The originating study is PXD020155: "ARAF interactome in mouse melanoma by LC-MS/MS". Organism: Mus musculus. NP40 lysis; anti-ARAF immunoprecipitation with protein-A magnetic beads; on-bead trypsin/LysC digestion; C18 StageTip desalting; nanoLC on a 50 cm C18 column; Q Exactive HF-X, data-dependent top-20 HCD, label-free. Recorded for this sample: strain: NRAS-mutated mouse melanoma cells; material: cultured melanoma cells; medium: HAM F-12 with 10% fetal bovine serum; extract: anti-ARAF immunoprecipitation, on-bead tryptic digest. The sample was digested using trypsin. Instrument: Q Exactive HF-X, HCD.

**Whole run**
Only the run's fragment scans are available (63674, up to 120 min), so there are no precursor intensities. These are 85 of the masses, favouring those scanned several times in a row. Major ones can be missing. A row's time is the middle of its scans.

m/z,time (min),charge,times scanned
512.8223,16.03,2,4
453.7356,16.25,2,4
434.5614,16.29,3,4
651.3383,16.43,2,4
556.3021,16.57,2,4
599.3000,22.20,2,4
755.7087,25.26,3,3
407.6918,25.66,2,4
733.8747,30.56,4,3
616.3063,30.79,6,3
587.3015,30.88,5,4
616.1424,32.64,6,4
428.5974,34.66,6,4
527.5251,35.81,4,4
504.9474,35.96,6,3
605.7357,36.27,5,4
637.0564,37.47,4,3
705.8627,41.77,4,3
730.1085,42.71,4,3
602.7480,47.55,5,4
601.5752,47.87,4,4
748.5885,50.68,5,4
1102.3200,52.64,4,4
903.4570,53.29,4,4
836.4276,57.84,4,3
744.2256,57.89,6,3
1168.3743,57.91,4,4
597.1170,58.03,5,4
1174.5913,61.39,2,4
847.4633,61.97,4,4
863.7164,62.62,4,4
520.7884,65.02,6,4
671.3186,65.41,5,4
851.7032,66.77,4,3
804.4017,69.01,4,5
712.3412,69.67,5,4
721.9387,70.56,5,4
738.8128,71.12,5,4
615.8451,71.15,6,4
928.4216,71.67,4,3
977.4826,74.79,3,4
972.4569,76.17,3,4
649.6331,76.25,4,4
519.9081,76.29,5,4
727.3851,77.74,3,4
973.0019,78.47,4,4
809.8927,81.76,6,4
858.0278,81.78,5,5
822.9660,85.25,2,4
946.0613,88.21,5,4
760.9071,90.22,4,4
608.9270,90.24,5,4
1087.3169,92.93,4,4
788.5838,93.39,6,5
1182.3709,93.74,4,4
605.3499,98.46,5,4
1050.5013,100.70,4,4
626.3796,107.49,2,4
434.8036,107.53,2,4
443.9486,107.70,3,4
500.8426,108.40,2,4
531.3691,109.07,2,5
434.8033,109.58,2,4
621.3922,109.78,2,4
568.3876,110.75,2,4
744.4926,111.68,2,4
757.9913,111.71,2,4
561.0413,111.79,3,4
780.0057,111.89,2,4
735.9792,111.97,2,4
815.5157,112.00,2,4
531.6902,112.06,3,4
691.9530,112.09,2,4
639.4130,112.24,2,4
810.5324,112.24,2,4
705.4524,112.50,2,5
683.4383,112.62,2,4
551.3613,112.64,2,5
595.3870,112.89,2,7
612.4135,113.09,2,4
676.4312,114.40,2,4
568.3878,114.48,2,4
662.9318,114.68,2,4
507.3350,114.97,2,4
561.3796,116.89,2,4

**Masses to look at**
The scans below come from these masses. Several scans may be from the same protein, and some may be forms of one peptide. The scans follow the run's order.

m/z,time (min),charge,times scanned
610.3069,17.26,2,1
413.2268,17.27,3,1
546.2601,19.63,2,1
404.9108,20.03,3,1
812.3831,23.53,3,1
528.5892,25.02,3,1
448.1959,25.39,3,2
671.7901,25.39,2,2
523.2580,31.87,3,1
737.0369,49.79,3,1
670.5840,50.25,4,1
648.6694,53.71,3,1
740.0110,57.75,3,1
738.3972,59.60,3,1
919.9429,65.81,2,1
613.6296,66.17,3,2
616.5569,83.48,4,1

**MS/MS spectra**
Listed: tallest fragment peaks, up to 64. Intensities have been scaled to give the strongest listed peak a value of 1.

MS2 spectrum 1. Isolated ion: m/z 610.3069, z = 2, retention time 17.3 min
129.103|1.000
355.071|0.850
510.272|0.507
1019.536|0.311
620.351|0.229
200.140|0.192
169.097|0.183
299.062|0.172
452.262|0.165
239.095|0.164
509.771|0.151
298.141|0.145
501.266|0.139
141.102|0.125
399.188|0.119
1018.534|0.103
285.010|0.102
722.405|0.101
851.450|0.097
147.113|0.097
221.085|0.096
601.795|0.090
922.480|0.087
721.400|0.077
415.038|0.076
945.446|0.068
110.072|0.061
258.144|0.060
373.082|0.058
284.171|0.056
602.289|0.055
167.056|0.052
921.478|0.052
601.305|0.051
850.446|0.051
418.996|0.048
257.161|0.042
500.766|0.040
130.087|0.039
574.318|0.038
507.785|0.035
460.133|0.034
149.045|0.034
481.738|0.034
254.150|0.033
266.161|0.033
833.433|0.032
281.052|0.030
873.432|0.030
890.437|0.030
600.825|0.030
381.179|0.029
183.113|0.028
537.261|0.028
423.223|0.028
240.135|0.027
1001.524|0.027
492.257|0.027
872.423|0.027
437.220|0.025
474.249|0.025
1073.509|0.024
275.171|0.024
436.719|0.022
Peak assignments:
* 147.113 = y1
* 275.171 = y2
* 833.433 = y6
* 481.738 = y7++
* 258.144 = b2
* 945.446 = b7
* 1073.509 = b8
* 537.261 = b8++
* 129.103 = y1-H2O
* 130.087 = y1-NH3
* 257.161 = y2-H2O
* 240.135 = b2-H2O
* 601.305 = precursor-H2O++
* 601.795 = precursor-NH3++
Proposed peptide: KEERSWEQK (high, 90%)
Likely interfering peptide: AKPAETPAPAHK (2+, m/z 609.34): b2 200.140, y2 284.171, y4 452.262, y6 620.351, y7 721.400, y8 850.446, y9 921.478, y10 1018.534

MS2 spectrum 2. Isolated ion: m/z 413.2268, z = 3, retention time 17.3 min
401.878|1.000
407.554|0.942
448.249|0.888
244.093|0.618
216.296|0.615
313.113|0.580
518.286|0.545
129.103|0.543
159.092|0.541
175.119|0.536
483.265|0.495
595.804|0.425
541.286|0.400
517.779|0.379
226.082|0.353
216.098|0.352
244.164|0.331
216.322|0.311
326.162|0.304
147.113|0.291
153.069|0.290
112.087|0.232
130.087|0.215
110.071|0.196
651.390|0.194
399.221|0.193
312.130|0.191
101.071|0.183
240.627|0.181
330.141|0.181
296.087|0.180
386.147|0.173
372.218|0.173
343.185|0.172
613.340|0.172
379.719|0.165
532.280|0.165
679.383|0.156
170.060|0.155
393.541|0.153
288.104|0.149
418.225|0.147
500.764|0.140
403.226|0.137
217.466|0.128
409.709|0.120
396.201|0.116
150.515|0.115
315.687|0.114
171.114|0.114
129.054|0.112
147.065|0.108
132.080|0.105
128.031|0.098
Peak assignments:
* 175.119 = y1
* 403.226 = y3
* 315.687 = y5++
* 379.719 = y6++
* 448.249 = y7++
* 343.185 = b2
* 240.627 = b3++
* 418.225 = b6++
* 532.280 = b8++
* 613.340 = y5-NH3
* 517.779 = y8-NH3++
* 326.162 = b2-NH3
* 409.709 = b6-NH3++
* 407.554 = precursor-NH3+++
* 101.071 = imm. Q
* 110.071 = imm. H
* 112.087 = imm. R-NH3
* 159.092 = imm. W
Proposed peptide: WRHQARVER (very high, 99%)

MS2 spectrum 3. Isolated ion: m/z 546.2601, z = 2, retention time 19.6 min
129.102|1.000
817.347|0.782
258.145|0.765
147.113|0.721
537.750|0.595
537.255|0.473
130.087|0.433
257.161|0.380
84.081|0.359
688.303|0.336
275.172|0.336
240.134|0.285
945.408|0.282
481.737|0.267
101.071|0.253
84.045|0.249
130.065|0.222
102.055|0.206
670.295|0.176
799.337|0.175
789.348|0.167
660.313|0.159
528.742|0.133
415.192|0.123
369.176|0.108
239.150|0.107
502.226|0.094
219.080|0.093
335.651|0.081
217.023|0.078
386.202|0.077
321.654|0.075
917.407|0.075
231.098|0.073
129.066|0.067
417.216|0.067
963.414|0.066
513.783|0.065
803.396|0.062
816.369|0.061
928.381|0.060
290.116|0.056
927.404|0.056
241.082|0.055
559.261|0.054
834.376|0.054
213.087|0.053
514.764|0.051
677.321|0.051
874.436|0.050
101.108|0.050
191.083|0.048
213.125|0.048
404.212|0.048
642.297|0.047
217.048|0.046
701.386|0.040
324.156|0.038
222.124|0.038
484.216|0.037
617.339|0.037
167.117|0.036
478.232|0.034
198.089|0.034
Compared with scan 1, the neutral mass is about 128.09 Da lighter. Shared peaks include scan 1's y1, y2 and y7++. Moved by the same mass: scan 1's b7 to 817.347 (b6 here), b8 to 945.408 (b7 here).
Peak assignments:
* 147.113 = y1
* 275.172 = y2
* 404.212 = y3
* 677.321 = y5
* 417.216 = y6++
* 481.737 = y7++
* 415.192 = b3
* 502.226 = b4
* 688.303 = b5
* 817.347 = b6
* 945.408 = b7
* 129.102 = y1-H2O
* 130.087 = y1-NH3
* 257.161 = y2-H2O
* 258.145 = y2-NH3
* 386.202 = y3-H2O
* 241.082 = b2-H2O
* 484.216 = b4-H2O
* 670.295 = b5-H2O
* 335.651 = b5-H2O++
* 799.337 = b6-H2O
* 927.404 = b7-H2O
* 928.381 = b7-NH3
* 102.055 = a1
* 231.098 = a2
* 660.313 = a5
* 789.348 = a6
* 917.407 = a7
* 537.255 = precursor-H2O++
* 537.750 = precursor-NH3++
* 559.261 = internal ERSW
* 84.045 = imm. E-H2O
* 84.081 = imm. K-NH3
* 101.071 = imm. Q
* 101.108 = imm. K
Proposed peptide: EERSWEQK (very high, 99%)
Likely interfering peptide: M(ox)AAADSVQQR (2+, m/z 546.76): b2 219.080, b3 290.116, y5 617.339, y7 803.396, y8 874.436

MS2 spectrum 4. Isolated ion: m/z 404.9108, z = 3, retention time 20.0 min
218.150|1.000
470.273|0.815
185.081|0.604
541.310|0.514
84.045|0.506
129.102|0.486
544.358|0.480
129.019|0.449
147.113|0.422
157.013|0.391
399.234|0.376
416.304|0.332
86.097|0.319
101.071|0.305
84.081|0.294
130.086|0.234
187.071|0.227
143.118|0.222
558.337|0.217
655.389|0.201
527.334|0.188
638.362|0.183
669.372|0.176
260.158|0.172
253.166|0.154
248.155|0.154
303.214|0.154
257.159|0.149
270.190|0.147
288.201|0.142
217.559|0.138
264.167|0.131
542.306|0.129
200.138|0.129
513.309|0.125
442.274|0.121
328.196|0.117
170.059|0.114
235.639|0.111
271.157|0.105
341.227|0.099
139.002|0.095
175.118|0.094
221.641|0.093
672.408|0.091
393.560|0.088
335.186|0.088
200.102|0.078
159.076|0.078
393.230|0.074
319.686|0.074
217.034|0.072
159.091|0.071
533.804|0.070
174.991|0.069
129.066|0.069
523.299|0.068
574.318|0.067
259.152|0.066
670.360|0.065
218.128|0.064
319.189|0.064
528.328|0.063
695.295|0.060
Peak assignments:
* 147.113 = y1
* 303.214 = y2
* 416.304 = y3
* 544.358 = y4
* 672.408 = y5
* 270.190 = b2
* 341.227 = b3
* 470.273 = b4
* 235.639 = b4++
* 541.310 = b5
* 271.157 = b5++
* 669.372 = b6
* 335.186 = b6++
* 533.804 = b9++
* 129.102 = y1-H2O
* 130.086 = y1-NH3
* 200.138 = y3-NH3++
* 527.334 = y4-NH3
* 264.167 = y4-NH3++
* 655.389 = y5-NH3
* 328.196 = y5-NH3++
* 253.166 = b2-NH3
* 523.299 = b5-H2O
* 442.274 = a4
* 399.234 = precursor-NH3+++
* 200.102 = internal AQ
* 84.045 = imm. E-H2O
* 84.081 = imm. K-NH3
* 86.097 = imm. L/I
* 101.071 = imm. Q
Proposed peptide: LRAEAQQLRK (very high, 99%)

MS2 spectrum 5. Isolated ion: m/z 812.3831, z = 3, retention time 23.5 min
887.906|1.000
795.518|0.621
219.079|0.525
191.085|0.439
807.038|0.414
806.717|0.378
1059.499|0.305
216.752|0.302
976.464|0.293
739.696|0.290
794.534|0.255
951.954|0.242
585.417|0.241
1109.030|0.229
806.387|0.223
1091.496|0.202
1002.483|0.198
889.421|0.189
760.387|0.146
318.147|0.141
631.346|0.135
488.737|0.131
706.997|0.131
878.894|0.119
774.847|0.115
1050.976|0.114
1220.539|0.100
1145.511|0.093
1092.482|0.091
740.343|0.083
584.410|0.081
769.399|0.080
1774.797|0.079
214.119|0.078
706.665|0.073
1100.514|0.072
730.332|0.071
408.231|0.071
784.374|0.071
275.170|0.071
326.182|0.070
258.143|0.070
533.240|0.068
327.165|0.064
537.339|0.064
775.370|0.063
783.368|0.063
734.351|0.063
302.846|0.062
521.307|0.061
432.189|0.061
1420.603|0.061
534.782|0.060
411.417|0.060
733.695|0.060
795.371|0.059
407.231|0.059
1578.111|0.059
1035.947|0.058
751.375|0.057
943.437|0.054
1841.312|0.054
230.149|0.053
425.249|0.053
Peak assignments:
* 275.170 = y2
* 631.346 = y5
* 760.387 = y6
* 889.421 = y7
* 976.464 = y8
* 488.737 = y8++
* 1091.496 = y9
* 1220.539 = y10
* 1420.603 = y12
* 774.847 = y13++
* 1774.797 = y15
* 887.906 = y15++
* 951.954 = y16++
* 1002.483 = y17++
* 1059.499 = y18++
* 706.665 = y18+++
* 1109.030 = y19++
* 783.368 = y20+++
* 219.079 = b2
* 318.147 = b3
* 432.189 = b4
* 533.240 = b5
* 730.332 = b13++
* 258.143 = y2-NH3
* 878.894 = y15-H2O++
* 943.437 = y16-NH3++
* 1050.976 = y18-NH3++
* 1100.514 = y19-NH3++
* 534.782 = b10-H2O++
* 191.085 = a2
* 806.387 = precursor-H2O+++
* 806.717 = precursor-NH3+++
* 214.119 = internal VN
* 230.149 = internal TK
* 706.997 = y18+++ iso1
Proposed peptide: SMVNTKPEKAEEDSEEAREQK (very high, 99%)

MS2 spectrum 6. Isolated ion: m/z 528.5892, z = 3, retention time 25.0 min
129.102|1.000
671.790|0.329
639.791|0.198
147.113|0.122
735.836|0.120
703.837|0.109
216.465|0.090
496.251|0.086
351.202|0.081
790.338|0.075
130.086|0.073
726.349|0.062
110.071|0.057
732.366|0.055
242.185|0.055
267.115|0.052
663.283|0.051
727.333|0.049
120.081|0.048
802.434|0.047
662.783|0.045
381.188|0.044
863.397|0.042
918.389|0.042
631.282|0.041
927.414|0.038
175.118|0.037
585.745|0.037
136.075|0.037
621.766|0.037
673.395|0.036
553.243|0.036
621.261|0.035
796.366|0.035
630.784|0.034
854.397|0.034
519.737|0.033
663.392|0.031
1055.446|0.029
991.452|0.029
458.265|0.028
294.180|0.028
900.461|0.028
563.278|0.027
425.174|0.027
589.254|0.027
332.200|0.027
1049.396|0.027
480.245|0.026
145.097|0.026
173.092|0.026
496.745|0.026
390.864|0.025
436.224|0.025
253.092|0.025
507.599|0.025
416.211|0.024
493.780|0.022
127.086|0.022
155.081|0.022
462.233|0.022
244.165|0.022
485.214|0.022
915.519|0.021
Peak assignments:
* 147.113 = y1
* 294.180 = y2
* 351.202 = y3
* 480.245 = y4
* 790.338 = y6
* 918.389 = y7
* 1055.446 = y8
* 585.745 = y9++
* 621.261 = y10++
* 671.790 = y11++
* 735.836 = y12++
* 242.185 = b2
* 129.102 = y1-H2O
* 130.086 = y1-NH3
* 462.233 = y4-H2O
* 563.278 = y5-CH4SO
* 854.397 = y7-CH4SO
* 639.791 = y11-CH4SO++
* 662.783 = y11-H2O++
* 663.283 = y11-NH3++
* 703.837 = y12-CH4SO++
* 727.333 = y12-NH3++
* 416.211 = internal KTAD
* 425.174 = internal TADH
* 110.071 = imm. H
* 120.081 = imm. F
* 136.075 = imm. Y
* 621.766 = y10++ iso1
Proposed peptide: IKTADHQYM(ox)EGFK (very high, 99%)

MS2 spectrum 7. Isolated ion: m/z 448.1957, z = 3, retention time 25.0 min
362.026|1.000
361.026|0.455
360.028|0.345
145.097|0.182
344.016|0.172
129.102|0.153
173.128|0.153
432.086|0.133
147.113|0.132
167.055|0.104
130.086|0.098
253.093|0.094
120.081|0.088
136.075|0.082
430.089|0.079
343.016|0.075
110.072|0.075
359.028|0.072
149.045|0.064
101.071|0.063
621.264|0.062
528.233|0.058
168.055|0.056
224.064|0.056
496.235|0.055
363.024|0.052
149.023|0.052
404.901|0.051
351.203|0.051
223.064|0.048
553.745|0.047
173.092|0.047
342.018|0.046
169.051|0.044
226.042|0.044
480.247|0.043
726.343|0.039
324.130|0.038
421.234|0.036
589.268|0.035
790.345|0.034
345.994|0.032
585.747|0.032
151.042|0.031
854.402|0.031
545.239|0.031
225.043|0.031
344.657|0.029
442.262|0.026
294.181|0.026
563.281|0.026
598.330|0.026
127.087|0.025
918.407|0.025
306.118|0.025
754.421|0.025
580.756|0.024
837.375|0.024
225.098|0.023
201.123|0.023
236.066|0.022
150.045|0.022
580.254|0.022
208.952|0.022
Against scan 6, the neutral mass is about 241.18 Da lighter. Recurring here: scan 6's y1, y2, y3, y4, y6, y7, y9++ and y10++.
Peak assignments:
* 147.113 = y1
* 294.181 = y2
* 351.203 = y3
* 480.247 = y4
* 790.345 = y6
* 918.407 = y7
* 528.233 = y8++
* 585.747 = y9++
* 621.264 = y10++
* 173.092 = b2
* 129.102 = y1-H2O
* 130.086 = y1-NH3
* 563.281 = y5-CH4SO
* 726.343 = y6-CH4SO
* 854.402 = y7-CH4SO
* 496.235 = y8-CH4SO++
* 553.745 = y9-CH4SO++
* 589.268 = y10-CH4SO++
* 145.097 = a2
* 101.071 = imm. Q
* 110.072 = imm. H
* 120.081 = imm. F
* 136.075 = imm. Y
Proposed peptide: TADHQYM(ox)EGFK (very high, 99%)

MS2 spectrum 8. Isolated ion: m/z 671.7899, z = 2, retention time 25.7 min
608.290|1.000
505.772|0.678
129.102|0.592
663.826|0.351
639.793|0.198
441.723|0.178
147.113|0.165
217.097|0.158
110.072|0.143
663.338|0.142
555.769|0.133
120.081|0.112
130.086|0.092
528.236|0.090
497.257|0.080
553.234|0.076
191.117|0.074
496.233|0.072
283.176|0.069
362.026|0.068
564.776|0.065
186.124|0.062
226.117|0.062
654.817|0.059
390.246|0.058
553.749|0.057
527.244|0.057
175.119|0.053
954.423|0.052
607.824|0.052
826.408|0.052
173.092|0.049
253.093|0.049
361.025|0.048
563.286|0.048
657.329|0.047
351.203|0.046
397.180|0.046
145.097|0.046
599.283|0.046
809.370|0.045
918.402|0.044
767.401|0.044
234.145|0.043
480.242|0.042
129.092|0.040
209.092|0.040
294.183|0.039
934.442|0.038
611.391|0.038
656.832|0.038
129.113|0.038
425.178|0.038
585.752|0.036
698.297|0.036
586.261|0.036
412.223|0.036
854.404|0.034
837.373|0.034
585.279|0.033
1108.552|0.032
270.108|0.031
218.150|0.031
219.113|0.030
Same neutral mass as scan 7, in a different charge state. Recurring here: scan 7's b2, y1, y2, y3, y4, y7, y8++ and y9++.
Peak assignments:
* 147.113 = y1
* 294.183 = y2
* 351.203 = y3
* 480.242 = y4
* 918.402 = y7
* 528.236 = y8++
* 585.752 = y9++
* 173.092 = b2
* 425.178 = b4
* 553.234 = b5
* 129.102 = y1-H2O
* 130.086 = y1-NH3
* 563.286 = y5-CH4SO
* 854.404 = y7-CH4SO
* 496.233 = y8-CH4SO++
* 553.749 = y9-CH4SO++
* 270.108 = b3-H2O
* 698.297 = b6-H2O
* 145.097 = a2
* 397.180 = a4
* 639.793 = precursor-CH4SO++
* 110.072 = imm. H
* 120.081 = imm. F
Proposed peptide: TADHQYM(ox)EGFK (very high, 99%)

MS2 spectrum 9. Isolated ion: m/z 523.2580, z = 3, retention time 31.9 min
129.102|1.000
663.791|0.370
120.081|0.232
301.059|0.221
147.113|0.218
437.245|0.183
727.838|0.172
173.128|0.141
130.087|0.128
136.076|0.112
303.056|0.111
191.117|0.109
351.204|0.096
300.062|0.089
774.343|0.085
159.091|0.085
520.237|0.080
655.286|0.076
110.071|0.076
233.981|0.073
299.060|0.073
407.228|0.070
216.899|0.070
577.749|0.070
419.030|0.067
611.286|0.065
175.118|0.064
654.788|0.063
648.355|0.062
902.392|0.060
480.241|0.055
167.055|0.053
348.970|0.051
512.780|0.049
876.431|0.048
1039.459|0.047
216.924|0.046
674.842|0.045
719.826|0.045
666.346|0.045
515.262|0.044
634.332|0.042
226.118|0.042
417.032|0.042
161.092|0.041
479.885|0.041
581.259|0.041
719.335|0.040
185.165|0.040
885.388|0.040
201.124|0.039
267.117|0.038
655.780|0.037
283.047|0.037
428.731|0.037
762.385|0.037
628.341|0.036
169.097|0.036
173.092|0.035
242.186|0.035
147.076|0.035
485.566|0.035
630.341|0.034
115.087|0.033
Compared with scan 6, this peptide measures about 15.99 Da lighter. The peaks in common include that scan's b2, y1, y3 and y4. Moved by the same mass, divided by the ion's charge: that scan's y6 to 774.343, y7 to 902.392, y8 to 1039.459, y9++ to 577.749, y11++ to 663.791.
Peak assignments:
* 147.113 = y1
* 351.204 = y3
* 480.241 = y4
* 611.286 = y5
* 774.343 = y6
* 902.392 = y7
* 1039.459 = y8
* 520.237 = y8++
* 577.749 = y9++
* 663.791 = y11++
* 727.838 = y12++
* 242.186 = b2
* 666.346 = b6
* 129.102 = y1-H2O
* 130.087 = y1-NH3
* 885.388 = y7-NH3
* 654.788 = y11-H2O++
* 655.286 = y11-NH3++
* 719.335 = y12-NH3++
* 648.355 = b6-H2O
* 110.071 = imm. H
* 120.081 = imm. F
* 136.076 = imm. Y
Proposed peptide: IKTADHQYMEGFK (very high, 99%)

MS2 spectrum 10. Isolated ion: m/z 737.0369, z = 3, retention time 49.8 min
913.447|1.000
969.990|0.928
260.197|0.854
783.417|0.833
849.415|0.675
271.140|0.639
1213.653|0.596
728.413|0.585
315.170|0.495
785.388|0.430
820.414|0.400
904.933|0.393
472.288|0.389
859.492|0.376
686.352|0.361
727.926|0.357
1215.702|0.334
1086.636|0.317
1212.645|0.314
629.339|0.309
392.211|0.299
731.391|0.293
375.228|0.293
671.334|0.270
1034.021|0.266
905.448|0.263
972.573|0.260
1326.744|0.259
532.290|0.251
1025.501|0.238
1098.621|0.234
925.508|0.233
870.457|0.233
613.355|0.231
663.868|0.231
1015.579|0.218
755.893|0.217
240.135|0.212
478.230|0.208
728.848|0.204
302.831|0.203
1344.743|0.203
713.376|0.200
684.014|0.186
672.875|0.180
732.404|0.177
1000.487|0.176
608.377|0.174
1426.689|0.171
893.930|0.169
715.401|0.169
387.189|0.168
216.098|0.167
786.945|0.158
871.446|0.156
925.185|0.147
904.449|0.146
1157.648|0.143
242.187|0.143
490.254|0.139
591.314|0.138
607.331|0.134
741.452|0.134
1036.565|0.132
Peak assignments:
* 532.290 = y4
* 629.339 = y5
* 315.170 = y5++
* 686.352 = y6
* 783.417 = y7
* 392.211 = y7++
* 870.457 = y8
* 671.334 = y12++
* 728.848 = y13++
* 785.388 = y14++
* 849.415 = y15++
* 913.447 = y16++
* 969.990 = y17++
* 1034.021 = y18++
* 271.140 = b3
* 1426.689 = b13
* 904.449 = y16-H2O++
* 904.933 = y16-NH3++
* 1025.501 = y18-NH3++
Proposed peptide: AAQLQQLDRADESPGPPYPR (very high, 99%)
Likely interfering peptide: KEELLKQLDDLK (2+, m/z 736.42): y2 260.197, y3 375.228, b3 387.189, y4 490.254, b5 613.355, y6 731.391, b6 741.452, y7 859.492, y8 972.573, b10 1212.645

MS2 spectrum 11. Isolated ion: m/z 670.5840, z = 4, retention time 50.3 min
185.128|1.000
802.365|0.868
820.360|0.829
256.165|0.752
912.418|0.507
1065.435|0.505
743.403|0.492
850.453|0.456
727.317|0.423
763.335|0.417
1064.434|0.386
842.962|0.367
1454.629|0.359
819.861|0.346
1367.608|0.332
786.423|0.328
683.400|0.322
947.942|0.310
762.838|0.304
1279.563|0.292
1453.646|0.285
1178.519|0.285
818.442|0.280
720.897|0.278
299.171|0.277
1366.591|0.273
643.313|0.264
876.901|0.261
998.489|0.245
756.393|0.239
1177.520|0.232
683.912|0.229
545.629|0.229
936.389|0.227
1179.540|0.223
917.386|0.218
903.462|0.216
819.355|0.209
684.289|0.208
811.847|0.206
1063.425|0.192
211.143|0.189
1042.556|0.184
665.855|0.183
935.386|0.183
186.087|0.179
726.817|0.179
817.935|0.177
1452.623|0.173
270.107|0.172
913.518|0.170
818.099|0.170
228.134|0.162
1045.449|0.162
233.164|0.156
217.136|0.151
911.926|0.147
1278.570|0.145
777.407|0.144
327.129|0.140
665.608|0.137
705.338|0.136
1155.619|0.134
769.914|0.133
Peak assignments:
* 743.403 = y7
* 913.518 = y9
* 1042.556 = y10
* 1155.619 = y11
* 683.400 = y13++
* 817.935 = y16++
* 545.629 = y16+++
* 917.386 = b9
* 1045.449 = b11
* 762.838 = b16++
* 327.129 = b4-H2O
* 763.335 = b16++ iso1
* 818.442 = y16++ iso1
Proposed peptide: SGEAKEGEEAGPGDPLLEAVPKAGNEK (high, 90%)

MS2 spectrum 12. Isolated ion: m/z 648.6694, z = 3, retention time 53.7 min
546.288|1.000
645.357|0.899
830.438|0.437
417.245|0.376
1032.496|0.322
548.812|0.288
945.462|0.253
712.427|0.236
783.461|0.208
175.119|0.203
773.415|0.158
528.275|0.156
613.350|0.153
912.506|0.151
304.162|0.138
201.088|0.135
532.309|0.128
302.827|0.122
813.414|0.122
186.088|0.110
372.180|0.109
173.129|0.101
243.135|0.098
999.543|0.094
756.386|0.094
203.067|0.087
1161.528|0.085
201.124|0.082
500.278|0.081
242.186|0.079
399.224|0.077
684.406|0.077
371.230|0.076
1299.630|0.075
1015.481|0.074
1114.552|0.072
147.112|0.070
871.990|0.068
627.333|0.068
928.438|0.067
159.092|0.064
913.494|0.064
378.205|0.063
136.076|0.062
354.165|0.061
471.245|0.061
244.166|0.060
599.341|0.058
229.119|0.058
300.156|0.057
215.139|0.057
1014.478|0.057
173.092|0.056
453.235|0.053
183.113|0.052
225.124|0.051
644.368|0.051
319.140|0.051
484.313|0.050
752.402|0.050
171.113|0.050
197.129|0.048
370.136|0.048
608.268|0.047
Peak assignments:
* 175.119 = y1
* 304.162 = y2
* 417.245 = y3
* 546.288 = y4
* 645.357 = y5
* 773.415 = y6
* 830.438 = y7
* 945.462 = y8
* 1032.496 = y9
* 1161.528 = y10
* 242.186 = b2
* 371.230 = b3
* 484.313 = b4
* 613.350 = b5
* 712.427 = b6
* 783.461 = b7
* 912.506 = b8
* 999.543 = b9
* 1114.552 = b10
* 528.275 = y4-H2O
* 756.386 = y6-NH3
* 378.205 = y6-H2O++
* 813.414 = y7-NH3
* 928.438 = y8-NH3
* 1014.478 = y9-H2O
* 171.113 = internal VA
* 173.092 = internal AE-CO
* 186.088 = internal GQ
* 201.088 = internal AE
* 201.124 = internal EV-CO
* 203.067 = internal SD
* 215.139 = internal EL-CO
* 225.124 = internal EL-H2O
* 229.119 = internal EV
* 243.135 = internal EL
* 300.156 = internal EVA
* 471.245 = internal ELEV
Proposed peptide: LKELEVAESDGQVELER (very high, 99%)

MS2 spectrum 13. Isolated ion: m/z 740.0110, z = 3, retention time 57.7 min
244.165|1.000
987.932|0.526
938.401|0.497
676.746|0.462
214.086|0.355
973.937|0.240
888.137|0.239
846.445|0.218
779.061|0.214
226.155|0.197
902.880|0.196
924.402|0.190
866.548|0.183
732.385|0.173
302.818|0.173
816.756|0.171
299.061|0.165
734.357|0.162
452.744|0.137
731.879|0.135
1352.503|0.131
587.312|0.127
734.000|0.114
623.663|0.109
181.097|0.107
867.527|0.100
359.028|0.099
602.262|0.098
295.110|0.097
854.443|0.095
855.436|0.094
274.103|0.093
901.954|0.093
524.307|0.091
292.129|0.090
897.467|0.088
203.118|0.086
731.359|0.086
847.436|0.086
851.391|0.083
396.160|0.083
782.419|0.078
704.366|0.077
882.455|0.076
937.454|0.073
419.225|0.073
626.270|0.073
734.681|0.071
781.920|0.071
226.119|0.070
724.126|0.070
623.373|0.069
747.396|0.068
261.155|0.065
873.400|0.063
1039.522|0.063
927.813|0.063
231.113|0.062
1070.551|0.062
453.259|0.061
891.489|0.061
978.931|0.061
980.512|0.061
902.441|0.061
Peak assignments:
* 244.165 = y2
* 866.548 = y8
* 873.400 = y17++
* 937.454 = y18++
* 274.103 = b3
* 1352.503 = b14
* 676.746 = b14++
* 902.880 = b18++
* 938.401 = b19++
* 987.932 = b20++
* 226.155 = y2-H2O
* 978.931 = b20-H2O++
* 734.000 = precursor-H2O+++
* 226.119 = internal AGP
* 524.307 = internal PLLEA
* 623.373 = internal PLLEAV
Proposed peptide: SGEAKEGEEAGPGDPLLEAVPK with a calcium ion in place of two protons (+37.947 Da) (unlocalised) (very low, 30%)

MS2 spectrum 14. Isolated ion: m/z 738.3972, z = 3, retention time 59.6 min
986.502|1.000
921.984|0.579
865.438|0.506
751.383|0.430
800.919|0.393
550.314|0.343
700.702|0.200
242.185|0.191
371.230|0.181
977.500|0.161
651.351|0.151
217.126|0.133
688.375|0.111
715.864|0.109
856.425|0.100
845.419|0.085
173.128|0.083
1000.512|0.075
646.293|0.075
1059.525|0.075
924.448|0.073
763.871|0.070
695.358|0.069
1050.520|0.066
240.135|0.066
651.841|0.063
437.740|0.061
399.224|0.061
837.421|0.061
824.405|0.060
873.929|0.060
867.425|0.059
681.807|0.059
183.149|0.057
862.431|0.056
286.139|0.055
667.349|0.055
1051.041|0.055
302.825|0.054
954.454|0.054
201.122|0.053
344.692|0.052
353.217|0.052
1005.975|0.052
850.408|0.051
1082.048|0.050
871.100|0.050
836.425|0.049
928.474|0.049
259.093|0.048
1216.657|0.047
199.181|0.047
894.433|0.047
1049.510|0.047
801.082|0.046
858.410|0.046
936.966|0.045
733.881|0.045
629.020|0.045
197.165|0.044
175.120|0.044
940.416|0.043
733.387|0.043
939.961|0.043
Against scan 12, the neutral mass is about 269.18 Da heavier. Shared peaks include that scan's b2, b3 and y1.
Peak assignments:
* 175.120 = y1
* 550.314 = y9++
* 651.351 = y11++
* 715.864 = y12++
* 751.383 = y13++
* 800.919 = y14++
* 865.438 = y15++
* 921.984 = y16++
* 986.502 = y17++
* 700.702 = y18+++
* 242.185 = b2
* 371.230 = b3
* 856.425 = y15-H2O++
* 977.500 = y17-H2O++
* 353.217 = b3-H2O
Proposed peptide: LKELEVAESDGQVELERLR (very high, 99%)

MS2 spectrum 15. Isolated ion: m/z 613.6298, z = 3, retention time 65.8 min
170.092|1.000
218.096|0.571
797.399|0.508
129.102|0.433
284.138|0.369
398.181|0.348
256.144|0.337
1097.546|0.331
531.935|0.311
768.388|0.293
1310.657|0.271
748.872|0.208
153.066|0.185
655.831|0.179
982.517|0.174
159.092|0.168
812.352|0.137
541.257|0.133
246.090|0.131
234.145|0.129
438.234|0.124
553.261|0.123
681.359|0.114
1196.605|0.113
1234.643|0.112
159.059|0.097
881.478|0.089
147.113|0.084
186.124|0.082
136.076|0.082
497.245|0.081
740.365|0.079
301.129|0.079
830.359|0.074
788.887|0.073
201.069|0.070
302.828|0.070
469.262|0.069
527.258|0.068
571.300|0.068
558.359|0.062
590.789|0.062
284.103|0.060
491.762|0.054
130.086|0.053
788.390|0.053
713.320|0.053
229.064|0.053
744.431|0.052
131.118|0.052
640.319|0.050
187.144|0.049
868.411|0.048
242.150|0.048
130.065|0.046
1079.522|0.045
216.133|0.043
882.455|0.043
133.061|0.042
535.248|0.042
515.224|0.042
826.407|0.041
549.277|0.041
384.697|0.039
Peak assignments:
* 147.113 = y1
* 234.145 = y2
* 438.234 = y4
* 553.261 = y5
* 681.359 = y6
* 768.388 = y7
* 384.697 = y7++
* 881.478 = y8
* 982.517 = y9
* 491.762 = y9++
* 1097.546 = y10
* 549.277 = y10++
* 1196.605 = y11
* 1310.657 = y12
* 655.831 = y12++
* 748.872 = y13++
* 797.399 = y14++
* 531.935 = y14+++
* 246.090 = b2
* 129.102 = y1-H2O
* 130.086 = y1-NH3
* 216.133 = y2-H2O
* 535.248 = y5-H2O
* 740.365 = y13-NH3++
* 788.390 = y14-H2O++
* 788.887 = y14-NH3++
* 229.064 = b2-NH3
* 218.096 = a2
* 256.144 = internal PW-CO
* 284.138 = internal PW
* 301.129 = internal WN
* 398.181 = internal PWN
* 515.224 = internal WNVD
* 713.320 = internal PWNVDT
* 159.092 = imm. W
Proposed peptide: NMPWNVDTLSKDGFSK (very high, 99%)

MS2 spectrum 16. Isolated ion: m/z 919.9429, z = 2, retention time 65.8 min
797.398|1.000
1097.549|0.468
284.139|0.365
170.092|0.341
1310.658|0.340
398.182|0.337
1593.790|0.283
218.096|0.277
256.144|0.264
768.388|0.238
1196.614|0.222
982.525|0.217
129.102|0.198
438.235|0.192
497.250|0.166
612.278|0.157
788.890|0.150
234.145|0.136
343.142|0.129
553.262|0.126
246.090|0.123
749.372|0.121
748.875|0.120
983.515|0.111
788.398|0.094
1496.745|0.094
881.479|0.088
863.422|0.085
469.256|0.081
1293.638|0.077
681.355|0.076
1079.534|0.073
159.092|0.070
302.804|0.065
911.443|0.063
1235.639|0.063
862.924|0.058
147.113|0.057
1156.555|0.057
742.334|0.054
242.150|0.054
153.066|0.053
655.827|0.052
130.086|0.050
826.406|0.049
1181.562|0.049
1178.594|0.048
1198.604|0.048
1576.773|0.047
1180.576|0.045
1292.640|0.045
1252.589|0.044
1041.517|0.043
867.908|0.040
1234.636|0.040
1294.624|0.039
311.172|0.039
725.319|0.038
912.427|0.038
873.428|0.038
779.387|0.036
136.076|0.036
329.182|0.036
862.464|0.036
The same neutral mass as scan 15, at another charge and at about the same time. Shared peaks include scan 15's y8, y9, y10, y11, y12, y12++, y13++ and y14++.
Peak assignments:
* 147.113 = y1
* 234.145 = y2
* 438.235 = y4
* 553.262 = y5
* 681.355 = y6
* 768.388 = y7
* 881.479 = y8
* 982.525 = y9
* 1097.549 = y10
* 1196.614 = y11
* 1310.658 = y12
* 655.827 = y12++
* 1496.745 = y13
* 748.875 = y13++
* 1593.790 = y14
* 797.398 = y14++
* 862.924 = y15++
* 246.090 = b2
* 343.142 = b3
* 742.334 = b6
* 129.102 = y1-H2O
* 130.086 = y1-NH3
* 1079.534 = y10-H2O
* 1292.640 = y12-H2O
* 1293.638 = y12-NH3
* 1576.773 = y14-NH3
* 788.398 = y14-H2O++
* 788.890 = y14-NH3++
* 218.096 = a2
* 256.144 = internal PW-CO
* 284.139 = internal PW
* 398.182 = internal PWN
* 497.250 = internal PWNV
* 612.278 = internal PWNVD
* 159.092 = imm. W
* 749.372 = y13++ iso1
* 863.422 = y15++ iso1
Proposed peptide: NMPWNVDTLSKDGFSK (very high, 99%)

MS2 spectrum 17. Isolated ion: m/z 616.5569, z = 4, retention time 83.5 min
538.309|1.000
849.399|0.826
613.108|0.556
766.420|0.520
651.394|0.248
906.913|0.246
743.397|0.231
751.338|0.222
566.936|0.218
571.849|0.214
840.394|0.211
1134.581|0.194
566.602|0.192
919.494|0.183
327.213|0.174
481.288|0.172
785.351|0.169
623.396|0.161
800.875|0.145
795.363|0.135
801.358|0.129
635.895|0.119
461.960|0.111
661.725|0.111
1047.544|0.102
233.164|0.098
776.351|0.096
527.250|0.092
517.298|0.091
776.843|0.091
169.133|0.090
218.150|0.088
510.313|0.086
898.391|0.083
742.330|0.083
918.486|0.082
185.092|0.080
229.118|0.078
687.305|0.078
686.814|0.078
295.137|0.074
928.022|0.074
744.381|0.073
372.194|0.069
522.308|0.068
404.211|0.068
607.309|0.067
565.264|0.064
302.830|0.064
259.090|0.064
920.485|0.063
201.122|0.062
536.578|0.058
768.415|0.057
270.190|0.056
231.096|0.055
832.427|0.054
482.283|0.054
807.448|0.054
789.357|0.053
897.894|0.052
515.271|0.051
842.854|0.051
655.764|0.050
Peak assignments:
* 517.298 = y4
* 743.397 = y6
* 686.814 = y11++
* 751.338 = y12++
* 800.875 = y13++
* 849.399 = y14++
* 906.913 = y15++
* 270.190 = b2
* 327.213 = b3
* 481.288 = b5
* 538.309 = b6
* 651.394 = b7
* 766.420 = b8
* 742.330 = y12-H2O++
* 840.394 = y14-H2O++
* 795.363 = b15-H2O++
* 510.313 = a6
* 623.396 = a7
* 201.122 = internal SL
* 229.118 = internal LD
* 231.096 = internal EE-CO
* 259.090 = internal EE
Proposed peptide: RLGPGGLDPVEVYESLPEELQK plus a calcium ion in place of two protons (+37.947 Da), site not determined (high, 90%)

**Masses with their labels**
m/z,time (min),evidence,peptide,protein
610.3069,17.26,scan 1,KEERSWEQK,Cdc37
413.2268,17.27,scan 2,WRHQARVER,Cdc37
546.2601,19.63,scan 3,EERSWEQK,Cdc37
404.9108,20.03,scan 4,LRAEAQQLRK,Cdc37
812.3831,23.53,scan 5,SMVNTKPEKAEEDSEEAREQK,Cdc37
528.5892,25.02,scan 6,IKTADHQYM(ox)EGFK,Cdc37
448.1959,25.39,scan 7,TADHQYM(ox)EGFK,Cdc37
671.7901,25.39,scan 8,TADHQYM(ox)EGFK,Cdc37
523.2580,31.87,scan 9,IKTADHQYMEGFK,Cdc37
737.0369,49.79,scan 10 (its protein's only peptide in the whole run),AAQLQQLDRADESPGPPYPR,Med26 (rests on one peptide)
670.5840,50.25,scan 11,SGEAKEGEEAGPGDPLLEAVPKAGNEK,Cdc37
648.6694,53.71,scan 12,LKELEVAESDGQVELER,Cdc37
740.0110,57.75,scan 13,SGEAKEGEEAGPGDPLLEAVPK with a calcium ion in place of two protons (+37.947 Da) (unlocalised) (only a guess),"Cdc37, if the peptide is right"
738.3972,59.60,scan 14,LKELEVAESDGQVELERLR,Cdc37
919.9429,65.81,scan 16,NMPWNVDTLSKDGFSK,Cdc37
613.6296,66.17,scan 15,NMPWNVDTLSKDGFSK,Cdc37
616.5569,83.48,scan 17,RLGPGGLDPVEVYESLPEELQK with a calcium ion in place of two protons (+37.947 Da) (unlocalised),Cdc37

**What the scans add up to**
- Scans 1, 2, 3, 4, 5, 6, 7, 8, 9, 11, 12, 14, 15, 16 and 17: 12 peptides of Hsp90 co-chaperone Cdc37 (Cdc37, Q61081). These scans cover residues 31-39, 68-102, 112-148, 242-254, 287-308 and 349-375 of its 379 residues. Scan 13 may belong here too.